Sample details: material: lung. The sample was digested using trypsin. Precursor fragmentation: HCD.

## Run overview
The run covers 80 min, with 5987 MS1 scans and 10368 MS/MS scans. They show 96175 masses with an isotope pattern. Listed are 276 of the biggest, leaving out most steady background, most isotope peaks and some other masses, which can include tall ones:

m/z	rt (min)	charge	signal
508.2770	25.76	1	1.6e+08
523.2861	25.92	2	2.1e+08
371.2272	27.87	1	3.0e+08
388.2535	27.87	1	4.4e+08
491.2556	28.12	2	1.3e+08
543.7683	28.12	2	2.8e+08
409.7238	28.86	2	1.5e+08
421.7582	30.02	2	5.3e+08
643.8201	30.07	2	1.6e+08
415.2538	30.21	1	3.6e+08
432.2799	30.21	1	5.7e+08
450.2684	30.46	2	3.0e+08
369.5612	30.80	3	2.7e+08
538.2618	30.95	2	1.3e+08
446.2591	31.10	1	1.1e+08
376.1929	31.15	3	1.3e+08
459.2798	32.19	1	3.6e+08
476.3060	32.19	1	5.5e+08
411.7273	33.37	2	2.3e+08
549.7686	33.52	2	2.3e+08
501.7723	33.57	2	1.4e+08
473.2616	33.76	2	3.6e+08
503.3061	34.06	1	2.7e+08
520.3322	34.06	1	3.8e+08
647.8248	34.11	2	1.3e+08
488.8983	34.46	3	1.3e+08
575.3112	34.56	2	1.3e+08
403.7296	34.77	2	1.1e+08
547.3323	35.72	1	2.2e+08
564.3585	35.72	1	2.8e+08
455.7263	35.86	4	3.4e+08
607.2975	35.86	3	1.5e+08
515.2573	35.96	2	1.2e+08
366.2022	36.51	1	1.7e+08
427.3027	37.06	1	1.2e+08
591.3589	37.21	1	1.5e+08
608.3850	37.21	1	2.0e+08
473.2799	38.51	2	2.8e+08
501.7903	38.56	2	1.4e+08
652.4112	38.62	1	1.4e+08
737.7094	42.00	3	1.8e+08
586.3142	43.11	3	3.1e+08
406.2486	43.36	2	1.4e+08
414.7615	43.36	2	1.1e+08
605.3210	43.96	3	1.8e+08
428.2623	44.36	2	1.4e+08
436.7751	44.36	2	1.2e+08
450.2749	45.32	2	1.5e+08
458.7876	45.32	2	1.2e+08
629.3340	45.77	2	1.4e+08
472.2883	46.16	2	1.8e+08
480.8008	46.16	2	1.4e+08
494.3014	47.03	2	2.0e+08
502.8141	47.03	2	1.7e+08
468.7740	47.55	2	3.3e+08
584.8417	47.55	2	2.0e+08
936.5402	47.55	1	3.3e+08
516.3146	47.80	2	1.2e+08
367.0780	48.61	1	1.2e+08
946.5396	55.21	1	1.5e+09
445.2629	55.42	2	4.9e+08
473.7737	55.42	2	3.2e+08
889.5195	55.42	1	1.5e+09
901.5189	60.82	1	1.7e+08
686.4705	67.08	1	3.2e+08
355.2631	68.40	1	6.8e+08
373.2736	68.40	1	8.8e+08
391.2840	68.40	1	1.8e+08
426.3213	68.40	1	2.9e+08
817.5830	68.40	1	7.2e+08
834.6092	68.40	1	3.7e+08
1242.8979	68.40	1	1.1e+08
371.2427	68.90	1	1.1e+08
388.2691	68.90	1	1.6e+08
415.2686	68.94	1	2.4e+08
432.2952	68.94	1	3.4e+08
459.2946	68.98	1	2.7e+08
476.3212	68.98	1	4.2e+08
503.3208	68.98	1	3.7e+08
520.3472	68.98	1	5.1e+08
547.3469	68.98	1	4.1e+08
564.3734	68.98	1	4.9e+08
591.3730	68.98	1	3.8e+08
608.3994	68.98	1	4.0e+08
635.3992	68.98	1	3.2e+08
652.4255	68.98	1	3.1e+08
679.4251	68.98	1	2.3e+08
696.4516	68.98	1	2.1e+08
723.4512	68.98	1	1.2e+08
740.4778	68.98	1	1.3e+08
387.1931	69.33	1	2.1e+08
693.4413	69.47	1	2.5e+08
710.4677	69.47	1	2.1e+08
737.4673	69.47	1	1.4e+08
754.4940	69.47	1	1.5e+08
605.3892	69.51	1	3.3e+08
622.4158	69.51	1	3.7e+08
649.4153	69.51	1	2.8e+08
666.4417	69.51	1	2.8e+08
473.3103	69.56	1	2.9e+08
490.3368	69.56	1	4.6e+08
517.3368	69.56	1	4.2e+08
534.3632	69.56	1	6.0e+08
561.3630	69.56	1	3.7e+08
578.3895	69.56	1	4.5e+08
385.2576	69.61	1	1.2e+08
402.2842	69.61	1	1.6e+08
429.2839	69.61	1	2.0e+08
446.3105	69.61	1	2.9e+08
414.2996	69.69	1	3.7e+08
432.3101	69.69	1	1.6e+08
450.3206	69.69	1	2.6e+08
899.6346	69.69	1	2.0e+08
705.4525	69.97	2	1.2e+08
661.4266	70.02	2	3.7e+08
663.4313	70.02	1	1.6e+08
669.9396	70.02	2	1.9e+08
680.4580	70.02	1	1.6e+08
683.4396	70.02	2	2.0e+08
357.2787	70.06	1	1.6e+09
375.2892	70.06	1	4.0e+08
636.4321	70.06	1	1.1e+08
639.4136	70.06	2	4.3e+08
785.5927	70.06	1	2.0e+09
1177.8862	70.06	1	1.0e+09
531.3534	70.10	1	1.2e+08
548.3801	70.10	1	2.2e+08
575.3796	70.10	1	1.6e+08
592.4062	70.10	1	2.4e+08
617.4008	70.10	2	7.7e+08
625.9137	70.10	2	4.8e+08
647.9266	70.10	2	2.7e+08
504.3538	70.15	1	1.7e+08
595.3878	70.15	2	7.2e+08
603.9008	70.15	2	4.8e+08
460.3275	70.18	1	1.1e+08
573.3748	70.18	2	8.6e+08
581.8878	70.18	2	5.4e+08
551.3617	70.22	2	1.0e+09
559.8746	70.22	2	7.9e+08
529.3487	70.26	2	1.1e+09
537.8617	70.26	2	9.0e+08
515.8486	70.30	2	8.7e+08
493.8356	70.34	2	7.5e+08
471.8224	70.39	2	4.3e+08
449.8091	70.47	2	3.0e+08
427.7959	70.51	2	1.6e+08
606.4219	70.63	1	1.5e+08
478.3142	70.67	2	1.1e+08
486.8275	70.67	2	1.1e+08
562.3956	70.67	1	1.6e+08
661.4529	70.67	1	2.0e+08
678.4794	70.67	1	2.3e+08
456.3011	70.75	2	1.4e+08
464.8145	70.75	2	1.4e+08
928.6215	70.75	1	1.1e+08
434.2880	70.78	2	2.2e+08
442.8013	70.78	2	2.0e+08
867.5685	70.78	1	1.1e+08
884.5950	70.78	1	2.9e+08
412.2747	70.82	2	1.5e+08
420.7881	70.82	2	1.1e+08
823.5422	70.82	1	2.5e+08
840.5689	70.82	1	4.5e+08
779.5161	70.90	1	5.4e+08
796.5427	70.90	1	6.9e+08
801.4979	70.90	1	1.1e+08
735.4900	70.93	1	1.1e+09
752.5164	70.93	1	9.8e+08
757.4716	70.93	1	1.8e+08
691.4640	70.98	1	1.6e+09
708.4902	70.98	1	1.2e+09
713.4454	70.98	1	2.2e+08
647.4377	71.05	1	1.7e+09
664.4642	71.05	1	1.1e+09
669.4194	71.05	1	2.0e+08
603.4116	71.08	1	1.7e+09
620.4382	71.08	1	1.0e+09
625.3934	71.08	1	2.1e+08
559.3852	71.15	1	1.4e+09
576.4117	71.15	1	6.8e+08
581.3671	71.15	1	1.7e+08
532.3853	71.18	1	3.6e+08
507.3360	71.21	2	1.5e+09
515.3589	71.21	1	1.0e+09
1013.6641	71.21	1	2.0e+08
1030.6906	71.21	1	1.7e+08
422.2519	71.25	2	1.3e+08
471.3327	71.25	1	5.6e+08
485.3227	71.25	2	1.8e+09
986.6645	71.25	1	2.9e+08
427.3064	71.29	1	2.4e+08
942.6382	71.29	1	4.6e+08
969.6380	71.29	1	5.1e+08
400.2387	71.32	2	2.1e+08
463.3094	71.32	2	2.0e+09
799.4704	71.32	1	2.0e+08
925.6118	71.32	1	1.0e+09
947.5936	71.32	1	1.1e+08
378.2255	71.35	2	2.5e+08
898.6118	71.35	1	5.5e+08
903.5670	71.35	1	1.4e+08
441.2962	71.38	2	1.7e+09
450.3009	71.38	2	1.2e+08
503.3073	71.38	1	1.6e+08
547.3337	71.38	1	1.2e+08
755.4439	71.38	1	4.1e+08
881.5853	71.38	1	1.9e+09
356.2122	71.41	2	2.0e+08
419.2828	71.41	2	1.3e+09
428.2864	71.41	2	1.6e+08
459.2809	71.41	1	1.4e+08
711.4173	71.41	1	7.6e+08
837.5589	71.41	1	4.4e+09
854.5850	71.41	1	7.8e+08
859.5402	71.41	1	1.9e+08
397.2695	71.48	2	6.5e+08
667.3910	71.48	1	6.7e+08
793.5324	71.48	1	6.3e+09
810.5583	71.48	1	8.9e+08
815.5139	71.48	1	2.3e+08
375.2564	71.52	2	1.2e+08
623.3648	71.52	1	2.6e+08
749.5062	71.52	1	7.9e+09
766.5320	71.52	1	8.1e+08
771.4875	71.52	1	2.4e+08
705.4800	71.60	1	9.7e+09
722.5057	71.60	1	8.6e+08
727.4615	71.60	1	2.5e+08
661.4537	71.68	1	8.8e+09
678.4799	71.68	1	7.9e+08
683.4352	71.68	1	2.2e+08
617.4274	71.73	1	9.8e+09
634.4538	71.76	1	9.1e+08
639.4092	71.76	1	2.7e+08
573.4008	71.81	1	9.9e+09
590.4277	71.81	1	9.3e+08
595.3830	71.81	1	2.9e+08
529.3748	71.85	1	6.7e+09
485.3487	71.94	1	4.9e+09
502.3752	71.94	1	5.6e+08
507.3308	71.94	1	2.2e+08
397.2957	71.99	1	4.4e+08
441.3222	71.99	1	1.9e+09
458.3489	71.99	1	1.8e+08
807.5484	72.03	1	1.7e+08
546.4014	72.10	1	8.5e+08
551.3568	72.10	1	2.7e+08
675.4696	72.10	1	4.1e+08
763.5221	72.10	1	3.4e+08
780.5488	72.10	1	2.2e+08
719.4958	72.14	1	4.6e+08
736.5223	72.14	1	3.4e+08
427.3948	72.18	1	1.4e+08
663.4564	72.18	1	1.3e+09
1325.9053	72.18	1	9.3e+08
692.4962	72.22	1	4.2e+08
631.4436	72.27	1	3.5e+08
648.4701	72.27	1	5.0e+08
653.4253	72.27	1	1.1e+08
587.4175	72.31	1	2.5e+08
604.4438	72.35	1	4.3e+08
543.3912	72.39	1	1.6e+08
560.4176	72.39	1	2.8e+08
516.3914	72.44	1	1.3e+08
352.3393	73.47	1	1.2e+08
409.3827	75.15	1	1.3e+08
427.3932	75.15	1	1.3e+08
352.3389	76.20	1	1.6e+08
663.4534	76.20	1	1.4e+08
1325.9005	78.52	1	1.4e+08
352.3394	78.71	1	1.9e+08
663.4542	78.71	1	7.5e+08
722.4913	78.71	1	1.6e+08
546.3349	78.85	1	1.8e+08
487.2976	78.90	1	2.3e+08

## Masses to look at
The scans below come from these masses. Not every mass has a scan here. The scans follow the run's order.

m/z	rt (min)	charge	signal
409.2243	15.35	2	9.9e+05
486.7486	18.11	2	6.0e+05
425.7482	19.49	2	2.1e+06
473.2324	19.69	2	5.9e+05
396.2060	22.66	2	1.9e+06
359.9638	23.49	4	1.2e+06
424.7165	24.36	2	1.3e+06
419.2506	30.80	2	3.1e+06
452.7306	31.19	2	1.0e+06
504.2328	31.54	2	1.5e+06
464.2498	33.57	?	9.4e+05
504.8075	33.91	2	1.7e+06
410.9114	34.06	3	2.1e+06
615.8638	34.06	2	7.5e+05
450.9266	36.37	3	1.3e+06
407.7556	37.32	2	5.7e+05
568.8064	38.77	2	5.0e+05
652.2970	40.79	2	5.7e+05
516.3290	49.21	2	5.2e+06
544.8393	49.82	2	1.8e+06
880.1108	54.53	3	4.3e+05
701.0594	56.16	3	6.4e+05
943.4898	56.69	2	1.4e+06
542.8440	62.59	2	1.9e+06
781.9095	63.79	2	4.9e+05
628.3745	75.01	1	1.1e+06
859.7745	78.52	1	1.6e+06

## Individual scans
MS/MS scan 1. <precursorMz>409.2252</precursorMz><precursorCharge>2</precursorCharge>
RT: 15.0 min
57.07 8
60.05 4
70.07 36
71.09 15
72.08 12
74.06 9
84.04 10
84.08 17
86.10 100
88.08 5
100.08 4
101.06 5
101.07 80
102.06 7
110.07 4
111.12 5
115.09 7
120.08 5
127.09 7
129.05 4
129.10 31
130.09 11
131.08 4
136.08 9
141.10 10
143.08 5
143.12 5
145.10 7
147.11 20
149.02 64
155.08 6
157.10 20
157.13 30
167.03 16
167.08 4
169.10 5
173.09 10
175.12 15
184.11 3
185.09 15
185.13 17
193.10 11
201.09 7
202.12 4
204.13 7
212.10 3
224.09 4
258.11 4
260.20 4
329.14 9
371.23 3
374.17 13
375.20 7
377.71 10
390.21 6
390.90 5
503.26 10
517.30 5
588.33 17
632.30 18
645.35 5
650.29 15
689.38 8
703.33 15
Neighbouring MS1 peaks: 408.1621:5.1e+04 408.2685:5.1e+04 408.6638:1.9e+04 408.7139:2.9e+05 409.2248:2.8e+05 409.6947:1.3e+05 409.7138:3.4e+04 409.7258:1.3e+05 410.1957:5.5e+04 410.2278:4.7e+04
Matches:
1) (cam)-ATAEQLK | leaning
Ion assignments:
86.10 Imm-L/I
101.07 a1
129.10 y1-H2O
147.11 y1
588.33 y5
84.08 Imm-K-NH3
130.09 y1-NH3
84.04 Imm-E-H2O
74.06 Imm-T
329.14 internal AEQ
689.38 y6
102.06 Imm-E
517.30 y4
202.12 a2
260.20 y2
212.10 b2-H2O
371.23 y3-NH3

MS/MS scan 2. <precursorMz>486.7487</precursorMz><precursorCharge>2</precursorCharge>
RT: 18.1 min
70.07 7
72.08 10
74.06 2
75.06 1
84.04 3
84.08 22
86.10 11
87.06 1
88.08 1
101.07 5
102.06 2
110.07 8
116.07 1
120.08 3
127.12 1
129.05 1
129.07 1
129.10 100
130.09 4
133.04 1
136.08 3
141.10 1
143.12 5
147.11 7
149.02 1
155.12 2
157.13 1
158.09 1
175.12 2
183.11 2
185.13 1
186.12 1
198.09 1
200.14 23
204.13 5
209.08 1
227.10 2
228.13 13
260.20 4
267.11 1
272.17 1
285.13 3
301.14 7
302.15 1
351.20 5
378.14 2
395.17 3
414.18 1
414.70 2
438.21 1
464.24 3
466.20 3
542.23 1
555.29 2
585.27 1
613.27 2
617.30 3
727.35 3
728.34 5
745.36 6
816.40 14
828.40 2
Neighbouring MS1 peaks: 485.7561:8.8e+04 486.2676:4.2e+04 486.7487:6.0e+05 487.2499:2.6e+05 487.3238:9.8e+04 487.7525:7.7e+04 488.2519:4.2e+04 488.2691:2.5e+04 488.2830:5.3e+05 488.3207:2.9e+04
Matches:
1) (cam)-VAQEHFGK | fairly confident
Ion assignments:
129.10 a1
200.14 a2
84.08 Imm-K-NH3
816.40 y7
228.13 b2
72.08 Imm-V
110.07 Imm-H
147.11 y1
745.36 y6
351.20 y3
101.07 Imm-Q
204.13 y2
728.34 y6-NH3
130.09 y1-NH3
466.20 internal AQEH
617.30 y5
120.08 Imm-F
727.35 y6-H2O
395.17 internal QEH
84.04 Imm-E-H2O
285.13 internal HF
102.06 Imm-E
267.11 internal EH
186.12 y2-H2O
542.23 internal QEHF
414.18 internal EHF

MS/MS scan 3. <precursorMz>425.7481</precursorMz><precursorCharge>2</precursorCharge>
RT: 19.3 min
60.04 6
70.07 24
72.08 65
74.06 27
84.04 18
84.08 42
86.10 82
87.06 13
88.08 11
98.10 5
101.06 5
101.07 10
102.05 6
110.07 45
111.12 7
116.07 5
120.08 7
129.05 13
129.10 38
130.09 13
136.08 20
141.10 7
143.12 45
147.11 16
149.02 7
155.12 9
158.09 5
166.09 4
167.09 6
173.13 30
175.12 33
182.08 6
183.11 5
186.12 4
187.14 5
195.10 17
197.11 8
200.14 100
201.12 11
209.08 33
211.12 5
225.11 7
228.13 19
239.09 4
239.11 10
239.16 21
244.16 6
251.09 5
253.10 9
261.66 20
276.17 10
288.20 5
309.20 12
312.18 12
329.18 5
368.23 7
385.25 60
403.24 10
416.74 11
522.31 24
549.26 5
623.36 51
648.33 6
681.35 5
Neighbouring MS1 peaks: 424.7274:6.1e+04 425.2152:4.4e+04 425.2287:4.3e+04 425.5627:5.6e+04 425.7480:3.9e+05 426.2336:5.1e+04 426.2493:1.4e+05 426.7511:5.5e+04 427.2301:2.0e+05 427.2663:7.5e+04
Matches:
1) (cam)-GLTHPIR | leaning
Ion assignments:
200.14 a2
86.10 Imm-L/I
385.25 y3
623.36 y5
110.07 Imm-H
175.12 y1
74.06 Imm-T
522.31 y4
70.07 Imm-P
261.66 y4++
228.13 b2
87.06 a1
312.18 y5++
416.74 prec-H2O++
239.11 internal TH
368.23 y3-NH3
211.12 internal TH-CO
158.09 y1-NH3
288.20 y2
329.18 b3

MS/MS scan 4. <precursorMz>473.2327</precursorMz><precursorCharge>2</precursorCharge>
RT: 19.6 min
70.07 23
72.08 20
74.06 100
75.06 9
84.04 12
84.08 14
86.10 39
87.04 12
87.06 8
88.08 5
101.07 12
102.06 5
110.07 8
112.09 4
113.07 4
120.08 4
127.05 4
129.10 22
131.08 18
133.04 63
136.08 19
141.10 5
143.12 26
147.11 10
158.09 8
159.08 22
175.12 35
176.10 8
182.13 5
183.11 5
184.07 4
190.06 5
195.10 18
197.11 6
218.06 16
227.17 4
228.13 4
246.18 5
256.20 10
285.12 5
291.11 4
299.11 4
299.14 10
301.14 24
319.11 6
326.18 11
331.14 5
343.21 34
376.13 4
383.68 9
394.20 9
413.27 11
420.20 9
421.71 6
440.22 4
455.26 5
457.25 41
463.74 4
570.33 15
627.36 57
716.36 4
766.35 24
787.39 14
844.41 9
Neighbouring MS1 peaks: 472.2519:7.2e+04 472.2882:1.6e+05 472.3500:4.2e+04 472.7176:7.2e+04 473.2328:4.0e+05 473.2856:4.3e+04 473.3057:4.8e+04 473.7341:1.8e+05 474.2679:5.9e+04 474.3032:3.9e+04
Matches:
1) TGC(cam)GINPAR | confident
Ion assignments:
74.06 a1
133.04 Imm-C(cam)
627.36 y6
457.25 y4
86.10 Imm-L/I
175.12 y1
343.21 y3
70.07 Imm-P
159.08 b2
131.08 a2
218.06 internal GC(cam)
570.33 y5
787.39 y7
326.18 y3-NH3
394.20 y7++
844.41 y8
87.06 Imm-N
158.09 y1-NH3
319.11 b3
331.14 internal C(cam)GI
190.06 internal GC(cam)-CO
376.13 b4
440.22 y4-NH3
228.13 internal IN
112.09 Imm-R-NH3
291.11 a3

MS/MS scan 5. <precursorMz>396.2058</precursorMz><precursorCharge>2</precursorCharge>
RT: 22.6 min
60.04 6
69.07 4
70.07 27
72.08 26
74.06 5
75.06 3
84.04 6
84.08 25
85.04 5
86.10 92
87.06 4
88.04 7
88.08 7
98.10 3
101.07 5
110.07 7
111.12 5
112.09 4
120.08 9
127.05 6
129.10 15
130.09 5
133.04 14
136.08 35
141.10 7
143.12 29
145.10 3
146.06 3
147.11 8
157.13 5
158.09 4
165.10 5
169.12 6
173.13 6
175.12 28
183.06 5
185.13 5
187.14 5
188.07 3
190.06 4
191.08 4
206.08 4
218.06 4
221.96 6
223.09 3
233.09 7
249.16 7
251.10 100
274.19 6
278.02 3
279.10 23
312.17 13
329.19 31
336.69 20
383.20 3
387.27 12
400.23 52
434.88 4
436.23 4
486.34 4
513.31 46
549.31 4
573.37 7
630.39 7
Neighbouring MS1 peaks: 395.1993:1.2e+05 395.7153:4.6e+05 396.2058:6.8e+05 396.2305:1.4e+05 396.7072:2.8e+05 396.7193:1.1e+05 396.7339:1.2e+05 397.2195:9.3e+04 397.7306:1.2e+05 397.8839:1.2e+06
Matches:
1) DYIAPGR | fairly confident
Ion assignments:
251.10 a2
86.10 Imm-L/I
400.23 y4
513.31 y5
136.08 Imm-Y
329.19 y3
175.12 y1
70.07 Imm-P
279.10 b2
312.17 y3-NH3
88.04 a1
157.13 internal IA-CO
185.13 internal IA
112.09 Imm-R-NH3
158.09 y1-NH3
383.20 y4-NH3

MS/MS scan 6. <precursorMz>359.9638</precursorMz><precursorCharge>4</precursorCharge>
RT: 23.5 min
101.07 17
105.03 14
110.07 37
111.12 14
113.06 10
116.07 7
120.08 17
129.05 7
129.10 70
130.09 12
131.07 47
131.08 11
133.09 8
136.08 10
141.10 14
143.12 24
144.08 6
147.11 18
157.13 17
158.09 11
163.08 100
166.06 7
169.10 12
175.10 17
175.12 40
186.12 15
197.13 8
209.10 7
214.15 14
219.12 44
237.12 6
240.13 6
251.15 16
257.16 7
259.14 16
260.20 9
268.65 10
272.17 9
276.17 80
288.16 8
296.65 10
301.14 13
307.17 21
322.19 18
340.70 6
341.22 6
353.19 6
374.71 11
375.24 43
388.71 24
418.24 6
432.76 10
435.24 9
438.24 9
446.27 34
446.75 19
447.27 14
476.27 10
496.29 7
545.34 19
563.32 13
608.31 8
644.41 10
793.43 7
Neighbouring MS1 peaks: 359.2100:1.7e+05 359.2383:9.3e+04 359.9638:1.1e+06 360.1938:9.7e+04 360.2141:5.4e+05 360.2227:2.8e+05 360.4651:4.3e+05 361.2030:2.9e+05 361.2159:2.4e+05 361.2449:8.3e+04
Matches:
1) (cam)-ALHASGAKVVAVTR | tentative
2) ALHASGAK(cam)VVAVTR | doubtful
Ion assignments (first sequence):
276.17 y2
375.24 y3
175.12 y1
110.07 Imm-H
446.27 y4
388.71 b8-NH3++
545.34 y5
446.75 b9++
322.19 internal LHA
101.07 a1
259.14 y2-NH3
214.15 a2
158.09 y1-NH3
644.41 y6
438.24 b9-NH3++
257.16 internal GAK
793.43 b8
496.29 b10++

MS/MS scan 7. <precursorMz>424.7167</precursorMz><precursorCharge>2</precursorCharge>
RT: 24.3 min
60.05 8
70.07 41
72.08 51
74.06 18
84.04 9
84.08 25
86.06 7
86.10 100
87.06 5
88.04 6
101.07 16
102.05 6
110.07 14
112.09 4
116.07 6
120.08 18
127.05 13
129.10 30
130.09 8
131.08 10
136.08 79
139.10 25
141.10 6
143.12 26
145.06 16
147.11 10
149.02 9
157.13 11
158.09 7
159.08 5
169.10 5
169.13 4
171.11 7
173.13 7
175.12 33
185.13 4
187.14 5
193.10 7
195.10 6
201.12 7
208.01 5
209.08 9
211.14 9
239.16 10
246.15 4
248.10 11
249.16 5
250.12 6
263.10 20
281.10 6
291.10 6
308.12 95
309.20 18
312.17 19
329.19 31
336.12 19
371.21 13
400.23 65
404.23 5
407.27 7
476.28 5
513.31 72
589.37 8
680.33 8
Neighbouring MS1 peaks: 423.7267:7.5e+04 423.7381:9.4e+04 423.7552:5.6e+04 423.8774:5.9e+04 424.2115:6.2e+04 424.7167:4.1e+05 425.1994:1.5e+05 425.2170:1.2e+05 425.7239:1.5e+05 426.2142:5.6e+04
Matches:
1) (cam)-DYIAPGR | doubtful
Ion assignments:
86.10 Imm-L/I
308.12 a2
136.08 Imm-Y
513.31 y5
400.23 y4
70.07 Imm-P
175.12 y1
329.19 y3
336.12 b2
312.17 y3-NH3
145.06 a1
157.13 internal IA-CO
158.09 y1-NH3
141.10 internal AP-CO
88.04 Imm-D
169.10 internal AP
185.13 internal IA
112.09 Imm-R-NH3

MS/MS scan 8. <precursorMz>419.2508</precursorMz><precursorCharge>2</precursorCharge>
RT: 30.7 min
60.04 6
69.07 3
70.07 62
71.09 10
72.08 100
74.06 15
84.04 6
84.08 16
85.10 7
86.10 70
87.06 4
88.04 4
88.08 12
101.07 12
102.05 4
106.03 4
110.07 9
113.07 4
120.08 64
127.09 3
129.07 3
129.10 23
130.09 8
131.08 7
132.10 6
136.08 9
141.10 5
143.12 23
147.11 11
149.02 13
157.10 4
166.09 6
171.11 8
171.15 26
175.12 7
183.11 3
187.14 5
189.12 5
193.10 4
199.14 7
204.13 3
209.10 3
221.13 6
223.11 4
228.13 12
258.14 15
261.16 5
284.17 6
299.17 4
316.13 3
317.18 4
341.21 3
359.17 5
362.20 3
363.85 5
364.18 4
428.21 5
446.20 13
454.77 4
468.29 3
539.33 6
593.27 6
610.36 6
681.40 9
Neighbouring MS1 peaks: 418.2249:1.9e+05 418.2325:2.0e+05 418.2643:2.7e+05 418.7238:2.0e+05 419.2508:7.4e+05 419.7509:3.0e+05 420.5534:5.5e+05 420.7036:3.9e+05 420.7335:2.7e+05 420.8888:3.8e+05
Matches:
1) GVAAALAHK | leaning
Ion assignments:
72.08 Imm-V
86.10 Imm-L/I
129.10 a2
84.08 Imm-K-NH3
228.13 b3
147.11 y1
110.07 Imm-H
681.40 y7
130.09 y1-NH3
539.33 y5
284.17 y2
610.36 y6
157.10 b2
299.17 b4
468.29 y4
341.21 y7++

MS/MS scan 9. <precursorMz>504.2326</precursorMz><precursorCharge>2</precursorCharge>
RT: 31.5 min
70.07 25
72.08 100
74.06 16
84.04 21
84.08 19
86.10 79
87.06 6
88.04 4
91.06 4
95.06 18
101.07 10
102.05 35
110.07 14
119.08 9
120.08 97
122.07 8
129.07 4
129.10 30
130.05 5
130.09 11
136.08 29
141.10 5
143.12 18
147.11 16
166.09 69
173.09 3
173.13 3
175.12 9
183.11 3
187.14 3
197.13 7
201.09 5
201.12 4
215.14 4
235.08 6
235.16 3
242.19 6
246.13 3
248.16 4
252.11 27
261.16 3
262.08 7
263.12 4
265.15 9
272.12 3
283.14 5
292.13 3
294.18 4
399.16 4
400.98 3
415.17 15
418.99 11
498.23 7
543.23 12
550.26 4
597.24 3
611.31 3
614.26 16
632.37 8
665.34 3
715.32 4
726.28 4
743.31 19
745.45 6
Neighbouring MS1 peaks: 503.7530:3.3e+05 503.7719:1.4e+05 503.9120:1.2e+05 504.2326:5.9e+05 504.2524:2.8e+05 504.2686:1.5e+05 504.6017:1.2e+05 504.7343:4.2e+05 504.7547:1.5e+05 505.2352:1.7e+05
Matches:
1) NHYQAEVF | confident
Ion assignments:
72.08 Imm-V
120.08 Imm-F
166.09 y1
102.05 Imm-E
136.08 Imm-Y
252.11 b2
84.04 Imm-E-H2O
743.31 b6
614.26 b5
415.17 b3
110.07 Imm-H
543.23 b4
101.07 Imm-Q
265.15 y2
87.06 a1
235.08 b2-NH3
201.09 internal AE
715.32 a6
726.28 b6-NH3
272.12 b4++
292.13 internal YQ
173.09 internal AE-CO
597.24 b5-NH3

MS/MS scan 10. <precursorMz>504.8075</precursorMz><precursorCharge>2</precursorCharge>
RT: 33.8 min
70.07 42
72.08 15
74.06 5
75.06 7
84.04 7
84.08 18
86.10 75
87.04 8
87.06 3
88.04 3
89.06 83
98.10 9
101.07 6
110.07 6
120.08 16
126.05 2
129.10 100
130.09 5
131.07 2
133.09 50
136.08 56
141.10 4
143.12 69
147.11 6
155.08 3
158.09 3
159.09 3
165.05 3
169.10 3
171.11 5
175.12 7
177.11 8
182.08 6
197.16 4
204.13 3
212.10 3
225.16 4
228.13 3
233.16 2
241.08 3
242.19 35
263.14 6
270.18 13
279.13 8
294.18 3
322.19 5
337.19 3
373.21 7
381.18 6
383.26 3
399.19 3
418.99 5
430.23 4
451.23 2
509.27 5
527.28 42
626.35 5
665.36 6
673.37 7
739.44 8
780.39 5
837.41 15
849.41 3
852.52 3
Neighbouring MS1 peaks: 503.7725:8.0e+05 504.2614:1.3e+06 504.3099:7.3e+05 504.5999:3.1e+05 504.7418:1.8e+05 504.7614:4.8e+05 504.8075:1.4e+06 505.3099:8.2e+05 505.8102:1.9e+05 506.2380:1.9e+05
Matches:
1) (cam)-VLLVPGPEK | leaning
Ion assignments:
129.10 a1
86.10 Imm-L/I
527.28 y5
70.07 Imm-P
242.19 a2
84.08 Imm-K-NH3
72.08 Imm-V
270.18 b2
739.44 y7
373.21 y3
84.04 Imm-E-H2O
147.11 y1
381.18 internal PGPE
509.27 y5-H2O
626.35 y6
130.09 y1-NH3
430.23 y4
383.26 b3
852.52 y8
155.08 internal PG

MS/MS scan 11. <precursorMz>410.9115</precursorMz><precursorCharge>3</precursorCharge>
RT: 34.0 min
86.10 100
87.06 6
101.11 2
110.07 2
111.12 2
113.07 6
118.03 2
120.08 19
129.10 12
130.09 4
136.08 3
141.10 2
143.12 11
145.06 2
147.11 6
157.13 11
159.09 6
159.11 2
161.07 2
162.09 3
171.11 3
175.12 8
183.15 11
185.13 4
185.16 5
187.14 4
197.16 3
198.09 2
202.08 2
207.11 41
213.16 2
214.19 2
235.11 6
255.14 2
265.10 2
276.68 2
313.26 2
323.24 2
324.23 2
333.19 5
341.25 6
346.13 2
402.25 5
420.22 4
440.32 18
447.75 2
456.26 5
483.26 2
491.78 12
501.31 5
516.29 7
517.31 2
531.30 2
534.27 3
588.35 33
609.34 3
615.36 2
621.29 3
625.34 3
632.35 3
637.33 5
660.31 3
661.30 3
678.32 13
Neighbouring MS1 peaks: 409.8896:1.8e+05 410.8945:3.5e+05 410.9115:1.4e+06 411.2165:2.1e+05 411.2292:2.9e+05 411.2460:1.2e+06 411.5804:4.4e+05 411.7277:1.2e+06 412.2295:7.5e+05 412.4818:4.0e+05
Matches:
1) KIVVLGSNSWK | confident
Ion assignments:
86.10 Imm-L/I
440.32 b4
678.32 y6
129.10 y1-H2O
143.12 internal LG-CO
341.25 b3
87.06 Imm-N
147.11 y1
159.09 Imm-W
333.19 y2
185.16 internal IV-CO
420.22 y3
130.09 y1-NH3
534.27 y4
660.31 y6-H2O
171.11 internal LG
621.29 y5
214.19 a2
313.26 a3
213.16 internal IV
101.11 a1
323.24 b3-H2O
202.08 internal SN
324.23 b3-NH3
346.13 internal GSNS
145.06 internal GS

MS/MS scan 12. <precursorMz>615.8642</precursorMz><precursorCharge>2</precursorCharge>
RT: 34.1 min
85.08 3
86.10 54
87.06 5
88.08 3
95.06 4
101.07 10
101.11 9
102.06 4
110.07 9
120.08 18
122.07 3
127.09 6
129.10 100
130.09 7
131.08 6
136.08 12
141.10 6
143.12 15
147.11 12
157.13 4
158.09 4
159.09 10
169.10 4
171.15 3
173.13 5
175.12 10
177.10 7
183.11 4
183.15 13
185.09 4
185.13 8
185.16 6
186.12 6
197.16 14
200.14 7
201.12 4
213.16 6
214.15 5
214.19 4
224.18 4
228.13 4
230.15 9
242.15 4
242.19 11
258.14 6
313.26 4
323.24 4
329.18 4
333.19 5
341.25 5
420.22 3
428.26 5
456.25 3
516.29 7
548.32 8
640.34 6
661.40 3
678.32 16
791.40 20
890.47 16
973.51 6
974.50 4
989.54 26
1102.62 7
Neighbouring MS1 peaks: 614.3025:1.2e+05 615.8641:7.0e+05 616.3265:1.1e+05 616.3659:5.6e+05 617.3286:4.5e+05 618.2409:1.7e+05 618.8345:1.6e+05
Same neutral mass as scan 11, in a different charge state and at about the same time. The peaks in common include that scan's b3, y1, y2, y3 and y6.
Matches:
1) KIVVLGSNSWK | confident
Ion assignments:
129.10 y1-H2O
86.10 Imm-L/I
989.54 y9
791.40 y7
678.32 y6
890.47 y8
147.11 y1
242.19 b2
159.09 Imm-W
101.11 a1
130.09 y1-NH3
1102.62 y10
258.14 internal LGS
341.25 b3
333.19 y2
87.06 Imm-N
214.19 a2
313.26 a3
224.18 b2-H2O
323.24 b3-H2O
420.22 y3

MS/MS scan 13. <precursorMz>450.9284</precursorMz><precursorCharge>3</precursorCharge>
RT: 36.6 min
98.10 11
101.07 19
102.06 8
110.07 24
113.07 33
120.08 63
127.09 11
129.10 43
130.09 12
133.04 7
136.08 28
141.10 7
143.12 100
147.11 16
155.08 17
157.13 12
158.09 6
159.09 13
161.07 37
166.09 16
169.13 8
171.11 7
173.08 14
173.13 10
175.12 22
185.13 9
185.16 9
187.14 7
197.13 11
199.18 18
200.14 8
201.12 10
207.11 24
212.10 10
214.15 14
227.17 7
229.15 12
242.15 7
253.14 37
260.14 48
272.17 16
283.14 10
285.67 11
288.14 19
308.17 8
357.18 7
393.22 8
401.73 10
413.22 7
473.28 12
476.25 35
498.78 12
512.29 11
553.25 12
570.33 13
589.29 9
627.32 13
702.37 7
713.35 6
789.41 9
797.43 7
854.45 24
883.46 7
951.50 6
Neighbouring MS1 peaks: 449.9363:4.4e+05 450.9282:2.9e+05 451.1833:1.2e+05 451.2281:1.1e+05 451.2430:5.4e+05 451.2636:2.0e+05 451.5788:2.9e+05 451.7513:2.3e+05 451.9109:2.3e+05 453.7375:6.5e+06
Matches:
1) (cam)-LAILGIHNEVSK | tentative
Ion assignments:
143.12 a1
129.10 y1-H2O
110.07 Imm-H
147.11 y1
214.15 a2
130.09 y1-NH3
498.78 y9++
102.06 Imm-E
308.17 internal GIH
242.15 b2
883.46 y8
171.11 b1
357.18 y6++
713.35 y6

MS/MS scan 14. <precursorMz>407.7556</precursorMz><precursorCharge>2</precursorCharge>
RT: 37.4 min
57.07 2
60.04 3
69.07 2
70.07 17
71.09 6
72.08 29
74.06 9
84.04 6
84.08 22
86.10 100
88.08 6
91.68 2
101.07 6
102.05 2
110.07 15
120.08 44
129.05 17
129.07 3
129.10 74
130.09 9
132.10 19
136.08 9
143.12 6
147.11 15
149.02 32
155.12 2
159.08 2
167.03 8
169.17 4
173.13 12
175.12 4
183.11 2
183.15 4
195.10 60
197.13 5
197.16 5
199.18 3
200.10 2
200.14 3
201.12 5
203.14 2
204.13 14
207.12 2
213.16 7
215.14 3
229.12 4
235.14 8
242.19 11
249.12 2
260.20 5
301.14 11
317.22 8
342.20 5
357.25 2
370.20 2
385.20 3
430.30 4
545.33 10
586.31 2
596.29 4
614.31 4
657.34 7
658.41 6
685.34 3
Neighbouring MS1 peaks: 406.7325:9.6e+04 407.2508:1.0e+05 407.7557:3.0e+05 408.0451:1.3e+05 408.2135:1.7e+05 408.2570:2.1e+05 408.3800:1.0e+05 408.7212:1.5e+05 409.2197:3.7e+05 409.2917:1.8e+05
Matches:
1) (cam)-VLDILGK | leaning
Ion assignments:
86.10 Imm-L/I
129.10 a1
72.08 Imm-V
84.08 Imm-K-NH3
147.11 y1
204.13 y2
242.19 a2
545.33 y5
130.09 y1-NH3
317.22 y3
658.41 y6
342.20 internal LDI
201.12 internal LD-CO
430.30 y4
229.12 internal LD
385.20 b3

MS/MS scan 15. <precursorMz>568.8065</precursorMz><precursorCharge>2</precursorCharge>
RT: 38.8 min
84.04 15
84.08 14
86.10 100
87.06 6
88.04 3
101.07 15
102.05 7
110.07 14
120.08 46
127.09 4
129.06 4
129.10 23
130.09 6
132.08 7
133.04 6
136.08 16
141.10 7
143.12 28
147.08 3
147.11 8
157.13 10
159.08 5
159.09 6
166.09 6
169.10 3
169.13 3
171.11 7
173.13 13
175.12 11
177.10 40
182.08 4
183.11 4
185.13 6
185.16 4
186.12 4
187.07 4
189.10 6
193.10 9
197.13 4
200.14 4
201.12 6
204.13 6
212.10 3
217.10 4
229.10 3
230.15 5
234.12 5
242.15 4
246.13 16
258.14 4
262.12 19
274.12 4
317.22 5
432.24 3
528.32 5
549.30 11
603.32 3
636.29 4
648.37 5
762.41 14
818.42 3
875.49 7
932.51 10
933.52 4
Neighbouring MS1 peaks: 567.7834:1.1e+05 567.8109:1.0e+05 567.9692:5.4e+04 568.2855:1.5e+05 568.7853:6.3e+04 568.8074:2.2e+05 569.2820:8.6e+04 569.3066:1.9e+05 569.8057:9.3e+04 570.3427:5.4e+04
Matches:
1) (cam)-FGLNVSSISR | leaning
Ion assignments:
86.10 Imm-L/I
120.08 Imm-F
177.10 a1
143.12 internal GL-CO
262.12 b2
762.41 y7
173.13 internal SI-CO
175.12 y1
549.30 y5
932.51 y9
171.11 internal GL
875.49 y8
201.12 internal SI
87.06 Imm-N
234.12 a2
648.37 y6
183.11 internal SI-H2O

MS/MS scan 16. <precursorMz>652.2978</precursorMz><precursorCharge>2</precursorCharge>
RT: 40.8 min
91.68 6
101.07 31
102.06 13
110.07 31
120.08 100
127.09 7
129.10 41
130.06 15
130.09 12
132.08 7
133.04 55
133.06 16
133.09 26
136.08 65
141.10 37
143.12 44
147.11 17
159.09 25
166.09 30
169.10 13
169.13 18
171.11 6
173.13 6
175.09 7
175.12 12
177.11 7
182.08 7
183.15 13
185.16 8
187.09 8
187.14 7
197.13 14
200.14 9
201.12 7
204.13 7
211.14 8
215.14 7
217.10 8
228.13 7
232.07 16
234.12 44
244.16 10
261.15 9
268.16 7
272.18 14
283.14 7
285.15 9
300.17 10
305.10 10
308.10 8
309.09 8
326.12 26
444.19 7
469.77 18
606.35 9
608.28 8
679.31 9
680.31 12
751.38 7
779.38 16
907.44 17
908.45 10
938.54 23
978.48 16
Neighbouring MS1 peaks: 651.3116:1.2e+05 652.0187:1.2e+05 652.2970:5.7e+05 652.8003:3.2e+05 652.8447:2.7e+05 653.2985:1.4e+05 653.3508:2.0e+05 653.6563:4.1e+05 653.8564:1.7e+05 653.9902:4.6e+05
Matches:
1) LWADHGVQAC(cam)F | fairly confident
Ion assignments:
120.08 Imm-F
133.04 Imm-C(cam)
110.07 Imm-H
101.07 Imm-Q
166.09 y1
326.12 y2
159.09 Imm-W
907.44 b8
978.48 b9
779.38 b7
272.18 a2
680.31 b6
300.17 b2
285.15 internal GVQ
308.10 y2-H2O
751.38 a7

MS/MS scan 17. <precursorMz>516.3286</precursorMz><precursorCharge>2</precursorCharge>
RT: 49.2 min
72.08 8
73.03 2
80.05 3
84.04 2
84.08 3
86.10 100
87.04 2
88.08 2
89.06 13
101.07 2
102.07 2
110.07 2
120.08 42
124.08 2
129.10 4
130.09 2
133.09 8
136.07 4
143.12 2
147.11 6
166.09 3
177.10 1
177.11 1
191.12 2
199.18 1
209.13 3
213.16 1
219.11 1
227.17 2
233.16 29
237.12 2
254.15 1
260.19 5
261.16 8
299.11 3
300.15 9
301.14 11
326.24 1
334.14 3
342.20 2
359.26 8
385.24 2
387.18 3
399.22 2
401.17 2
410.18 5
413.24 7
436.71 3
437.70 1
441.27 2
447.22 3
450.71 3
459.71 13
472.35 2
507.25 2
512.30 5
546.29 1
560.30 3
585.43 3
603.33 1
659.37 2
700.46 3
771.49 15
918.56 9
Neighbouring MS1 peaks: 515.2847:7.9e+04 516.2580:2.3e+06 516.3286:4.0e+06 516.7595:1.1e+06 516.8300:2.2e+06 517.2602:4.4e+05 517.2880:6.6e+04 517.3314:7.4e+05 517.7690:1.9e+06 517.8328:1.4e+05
Matches:
1) IFADLIVLK | confident
Ion assignments:
86.10 Imm-L/I
120.08 Imm-F
233.16 a2
771.49 y7
300.15 internal ADL
918.56 y8
261.16 b2
359.26 y3
72.08 Imm-V
413.24 internal ADLI
147.11 y1
260.19 y2
129.10 y1-H2O
447.22 b4
84.08 Imm-K-NH3
700.46 y6
334.14 internal FAD
585.43 y5
560.30 b5
342.20 internal DLI
472.35 y4
130.09 y1-NH3
191.12 internal FA-CO
227.17 internal LI
441.27 internal DLIV
326.24 internal LIV
213.16 internal IV
219.11 internal FA
199.18 internal LI-CO

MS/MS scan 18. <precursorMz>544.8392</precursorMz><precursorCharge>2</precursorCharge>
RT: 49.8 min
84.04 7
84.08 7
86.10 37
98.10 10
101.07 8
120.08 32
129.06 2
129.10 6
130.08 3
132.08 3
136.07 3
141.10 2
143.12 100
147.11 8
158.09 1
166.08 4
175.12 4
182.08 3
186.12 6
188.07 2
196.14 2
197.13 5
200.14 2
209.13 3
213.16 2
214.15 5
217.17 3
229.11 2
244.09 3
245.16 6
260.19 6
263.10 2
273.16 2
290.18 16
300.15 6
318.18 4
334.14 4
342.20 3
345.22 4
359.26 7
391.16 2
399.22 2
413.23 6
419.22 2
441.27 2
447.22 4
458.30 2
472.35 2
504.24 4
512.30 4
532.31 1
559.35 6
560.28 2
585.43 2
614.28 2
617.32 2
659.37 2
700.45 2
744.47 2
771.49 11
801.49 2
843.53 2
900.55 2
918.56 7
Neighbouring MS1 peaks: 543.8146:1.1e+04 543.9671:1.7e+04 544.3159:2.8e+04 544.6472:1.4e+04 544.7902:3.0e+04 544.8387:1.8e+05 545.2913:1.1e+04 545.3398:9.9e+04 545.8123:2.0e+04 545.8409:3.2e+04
Compared with scan 17, this peptide measures about 57.02 Da heavier. The peaks in common include scan 17's y1, y2, y3, y4, y5, y6, y7 and y8. Moved by the same mass: that scan's b2 to 318.18, b4 to 504.24, b5 to 617.32.
Matches:
1) (cam)-IFADLIVLK | fairly confident
Ion assignments:
143.12 a1
86.10 Imm-L/I
120.08 Imm-F
290.18 a2
771.49 y7
147.11 y1
918.56 y8
359.26 y3
84.08 Imm-K-NH3
129.10 y1-H2O
260.19 y2
413.23 internal ADLI
300.15 internal ADL
504.24 b4
447.22 internal FADL
334.14 internal FAD
318.18 b2
130.08 y1-NH3
342.20 internal DLI
700.45 y6
585.43 y5
900.55 y8-H2O
617.32 b5
213.16 internal IV
472.35 y4
441.27 internal DLIV
229.11 internal DL

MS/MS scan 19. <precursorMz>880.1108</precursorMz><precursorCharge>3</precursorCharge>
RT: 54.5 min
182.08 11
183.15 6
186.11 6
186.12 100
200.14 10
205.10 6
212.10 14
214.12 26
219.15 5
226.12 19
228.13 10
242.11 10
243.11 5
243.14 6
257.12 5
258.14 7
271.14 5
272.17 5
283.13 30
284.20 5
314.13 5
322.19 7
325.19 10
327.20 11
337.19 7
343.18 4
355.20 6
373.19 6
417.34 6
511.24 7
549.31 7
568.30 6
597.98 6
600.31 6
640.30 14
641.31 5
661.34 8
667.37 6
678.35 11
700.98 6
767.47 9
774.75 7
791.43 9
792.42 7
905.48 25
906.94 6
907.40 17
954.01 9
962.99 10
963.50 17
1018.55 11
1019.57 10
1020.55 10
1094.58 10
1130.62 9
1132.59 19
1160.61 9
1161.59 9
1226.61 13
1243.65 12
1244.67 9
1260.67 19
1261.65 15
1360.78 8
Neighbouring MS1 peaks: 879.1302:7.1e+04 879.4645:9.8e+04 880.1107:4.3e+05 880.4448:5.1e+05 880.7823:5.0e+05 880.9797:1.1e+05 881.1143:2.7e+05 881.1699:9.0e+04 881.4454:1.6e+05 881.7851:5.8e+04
Matches:
1) (cam)-KMVTTEC(cam)PQFVQNINIENLFR | leaning
Ion assignments:
186.12 b1
905.48 y7
1260.67 y10
1132.59 y9
907.40 b7
640.30 b10++
1243.65 y10-NH3
678.35 y5
1018.55 y8
1161.59 y19++
791.43 y6
322.19 y2
549.31 y4
373.19 internal PQF
600.31 b5-H2O

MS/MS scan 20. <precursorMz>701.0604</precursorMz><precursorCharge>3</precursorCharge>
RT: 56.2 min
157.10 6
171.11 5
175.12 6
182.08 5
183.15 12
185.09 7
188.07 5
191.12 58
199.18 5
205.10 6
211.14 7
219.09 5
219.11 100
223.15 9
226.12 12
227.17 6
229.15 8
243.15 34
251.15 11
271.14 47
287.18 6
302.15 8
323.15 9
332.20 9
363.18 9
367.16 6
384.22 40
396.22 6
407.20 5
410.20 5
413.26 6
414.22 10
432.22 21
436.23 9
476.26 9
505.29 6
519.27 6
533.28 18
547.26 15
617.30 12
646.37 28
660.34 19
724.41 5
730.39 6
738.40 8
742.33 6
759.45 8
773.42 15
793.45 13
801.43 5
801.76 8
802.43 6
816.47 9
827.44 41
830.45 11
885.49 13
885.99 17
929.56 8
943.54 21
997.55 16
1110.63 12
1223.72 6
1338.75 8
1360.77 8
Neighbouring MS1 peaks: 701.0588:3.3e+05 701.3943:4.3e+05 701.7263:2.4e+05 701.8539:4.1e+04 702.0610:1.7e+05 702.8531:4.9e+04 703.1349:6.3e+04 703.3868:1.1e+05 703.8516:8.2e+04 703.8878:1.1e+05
Matches:
1) FALPSPQHILGLPIGQHIY | confident
Ion assignments:
219.11 b2
191.12 a2
827.44 y7
646.37 internal PQHILG
432.22 y3
660.34 internal PSPQHI
533.28 internal PIGQH
885.99 y16++ M+1
997.55 y9
547.26 internal PSPQH
793.45 y14++
885.49 y16++
617.30 y5
1110.63 y10
414.22 y7++
476.26 internal PQHI
332.20 b3
436.23 internal IGQH
363.18 internal PQH
323.15 internal GQH
1360.77 y12
396.22 internal PIGQ
1223.72 y11
730.39 y6
410.20 internal PSPQ
182.08 y1

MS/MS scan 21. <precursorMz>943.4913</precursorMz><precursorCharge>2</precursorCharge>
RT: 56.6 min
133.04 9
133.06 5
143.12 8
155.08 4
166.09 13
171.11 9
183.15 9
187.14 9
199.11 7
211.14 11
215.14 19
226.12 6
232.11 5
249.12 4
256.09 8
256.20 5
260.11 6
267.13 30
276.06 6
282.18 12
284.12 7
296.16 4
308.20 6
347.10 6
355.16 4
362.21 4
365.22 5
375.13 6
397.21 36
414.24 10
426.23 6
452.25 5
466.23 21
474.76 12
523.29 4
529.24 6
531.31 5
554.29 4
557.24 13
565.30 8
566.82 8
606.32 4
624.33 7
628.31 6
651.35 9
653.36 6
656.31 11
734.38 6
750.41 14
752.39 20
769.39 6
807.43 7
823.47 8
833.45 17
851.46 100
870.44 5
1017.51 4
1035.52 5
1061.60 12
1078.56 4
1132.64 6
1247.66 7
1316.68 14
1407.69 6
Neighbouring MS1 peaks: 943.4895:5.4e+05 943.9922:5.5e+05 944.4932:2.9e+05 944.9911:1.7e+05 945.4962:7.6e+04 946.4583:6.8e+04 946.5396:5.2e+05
Matches:
1) TPPLGSAQVPLADC(cam)VLTF | confident
Ion assignments:
851.46 b9
397.21 internal PLAD
267.13 y2
752.39 b8
215.14 internal LT
833.45 b9-H2O
166.09 y1
557.24 internal PLADC(cam)
282.18 internal PLA
1061.60 b11
656.31 internal PLADC(cam)V
211.14 internal PL
171.11 a2
133.04 Imm-C(cam)
187.14 internal LT-CO
183.15 internal PL-CO
823.47 a9
199.11 b2
1247.66 b13
624.33 b7
276.06 internal DC(cam)
375.13 internal DC(cam)V
308.20 internal PPL
734.38 b8-H2O
347.10 internal ADC(cam)
1407.69 b14
426.23 internal PLGSA
1132.64 b12
260.11 internal C(cam)V
232.11 internal C(cam)V-CO
365.22 internal PPLG
1035.52 y9
452.25 internal PPLGS
554.29 internal PLGSAQ
296.16 b3
362.21 y3-H2O
523.29 internal PPLGSA
249.12 y2-H2O
1017.51 y9-H2O
606.32 b7-H2O

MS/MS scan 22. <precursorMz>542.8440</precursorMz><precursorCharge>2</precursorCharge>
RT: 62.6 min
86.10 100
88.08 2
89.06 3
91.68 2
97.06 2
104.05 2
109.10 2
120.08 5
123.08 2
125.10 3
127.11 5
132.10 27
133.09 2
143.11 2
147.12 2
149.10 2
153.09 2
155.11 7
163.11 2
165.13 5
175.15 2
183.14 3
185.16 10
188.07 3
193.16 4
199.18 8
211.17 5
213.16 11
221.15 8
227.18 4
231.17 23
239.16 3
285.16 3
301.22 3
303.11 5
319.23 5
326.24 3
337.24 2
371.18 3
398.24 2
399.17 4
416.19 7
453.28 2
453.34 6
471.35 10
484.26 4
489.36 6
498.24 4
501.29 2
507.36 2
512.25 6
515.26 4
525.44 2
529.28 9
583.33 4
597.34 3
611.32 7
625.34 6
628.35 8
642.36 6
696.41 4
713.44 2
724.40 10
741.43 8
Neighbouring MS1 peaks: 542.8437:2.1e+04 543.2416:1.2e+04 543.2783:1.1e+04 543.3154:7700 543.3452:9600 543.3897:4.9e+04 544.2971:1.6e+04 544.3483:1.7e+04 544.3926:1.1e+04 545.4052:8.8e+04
Matches:
1) LLGNMIVIVL | fairly confident
2) LLGNMLVIVL | doubtful
Ion assignments (first sequence):
86.10 Imm-L/I
132.10 y1
231.17 y2
213.16 y2-H2O
724.40 b7-NH3
529.28 b5
199.18 a2
741.43 b7
416.19 internal LGNM
625.34 b6-NH3
642.36 b6
512.25 b5-NH3
303.11 internal GNM
227.18 b2
285.16 internal LGN
326.24 y3-H2O
501.29 a5
398.24 b4
104.05 Imm-M

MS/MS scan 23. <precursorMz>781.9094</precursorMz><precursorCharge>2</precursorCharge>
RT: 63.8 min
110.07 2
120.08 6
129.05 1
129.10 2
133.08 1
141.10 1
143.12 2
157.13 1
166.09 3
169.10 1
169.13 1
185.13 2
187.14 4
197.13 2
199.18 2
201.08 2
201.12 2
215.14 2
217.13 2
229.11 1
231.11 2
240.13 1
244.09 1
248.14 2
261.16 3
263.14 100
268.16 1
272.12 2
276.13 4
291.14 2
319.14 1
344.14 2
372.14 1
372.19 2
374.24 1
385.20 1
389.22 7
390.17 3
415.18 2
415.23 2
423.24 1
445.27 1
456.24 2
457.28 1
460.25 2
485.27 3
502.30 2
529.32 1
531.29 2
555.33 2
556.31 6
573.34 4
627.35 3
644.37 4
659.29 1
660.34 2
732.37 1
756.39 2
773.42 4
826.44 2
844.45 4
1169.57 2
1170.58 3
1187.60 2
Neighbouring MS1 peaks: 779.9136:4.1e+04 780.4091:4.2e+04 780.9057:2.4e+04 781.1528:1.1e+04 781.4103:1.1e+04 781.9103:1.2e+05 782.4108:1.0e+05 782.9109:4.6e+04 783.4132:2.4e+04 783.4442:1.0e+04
Matches:
1) QFLLAAEAIDDIPF | confident
Ion assignments:
263.14 y2
389.22 b3
120.08 Imm-F
556.31 b5-NH3
844.45 b8
276.13 b2
644.37 b6
773.42 b7
573.34 b5
166.09 y1
261.16 internal FL
627.35 b6-NH3
1170.58 b11-H2O M+1
485.27 b4-NH3
372.19 b3-NH3
248.14 a2
756.39 b7-NH3
344.14 internal IDD
826.44 b8-H2O
1169.57 b11-H2O
185.13 internal LA
272.12 internal AAE
555.33 b5-H2O
502.30 b4
415.18 internal AIDD
201.08 internal AE
445.27 internal FLLA
374.24 internal FLL
157.13 internal LA-CO

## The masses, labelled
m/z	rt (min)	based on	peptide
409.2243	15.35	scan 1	(cam)-ATAEQLK (uncertain)
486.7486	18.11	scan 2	(cam)-VAQEHFGK
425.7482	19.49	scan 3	(cam)-GLTHPIR (uncertain)
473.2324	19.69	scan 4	TGC(cam)GINPAR
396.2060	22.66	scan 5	DYIAPGR
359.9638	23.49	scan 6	(cam)-ALHASGAKVVAVTR (site uncertain)
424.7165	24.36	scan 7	(cam)-DYIAPGR (only a guess)
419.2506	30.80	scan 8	GVAAALAHK (uncertain)
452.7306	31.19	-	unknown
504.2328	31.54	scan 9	NHYQAEVF
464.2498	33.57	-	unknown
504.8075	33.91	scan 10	(cam)-VLLVPGPEK (uncertain)
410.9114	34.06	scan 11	KIVVLGSNSWK
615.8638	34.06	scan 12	KIVVLGSNSWK
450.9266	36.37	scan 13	(cam)-LAILGIHNEVSK (uncertain)
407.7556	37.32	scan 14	(cam)-VLDILGK (uncertain)
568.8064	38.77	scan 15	(cam)-FGLNVSSISR (uncertain)
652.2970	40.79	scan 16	LWADHGVQAC(cam)F
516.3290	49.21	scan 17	IFADLIVLK
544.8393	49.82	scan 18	(cam)-IFADLIVLK
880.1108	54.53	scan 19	(cam)-KMVTTEC(cam)PQFVQNINIENLFR (uncertain)
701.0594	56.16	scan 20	FALPSPQHILGLPIGQHIY
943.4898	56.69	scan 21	TPPLGSAQVPLADC(cam)VLTF
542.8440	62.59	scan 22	LLGNMIVIVL
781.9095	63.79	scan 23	QFLLAAEAIDDIPF
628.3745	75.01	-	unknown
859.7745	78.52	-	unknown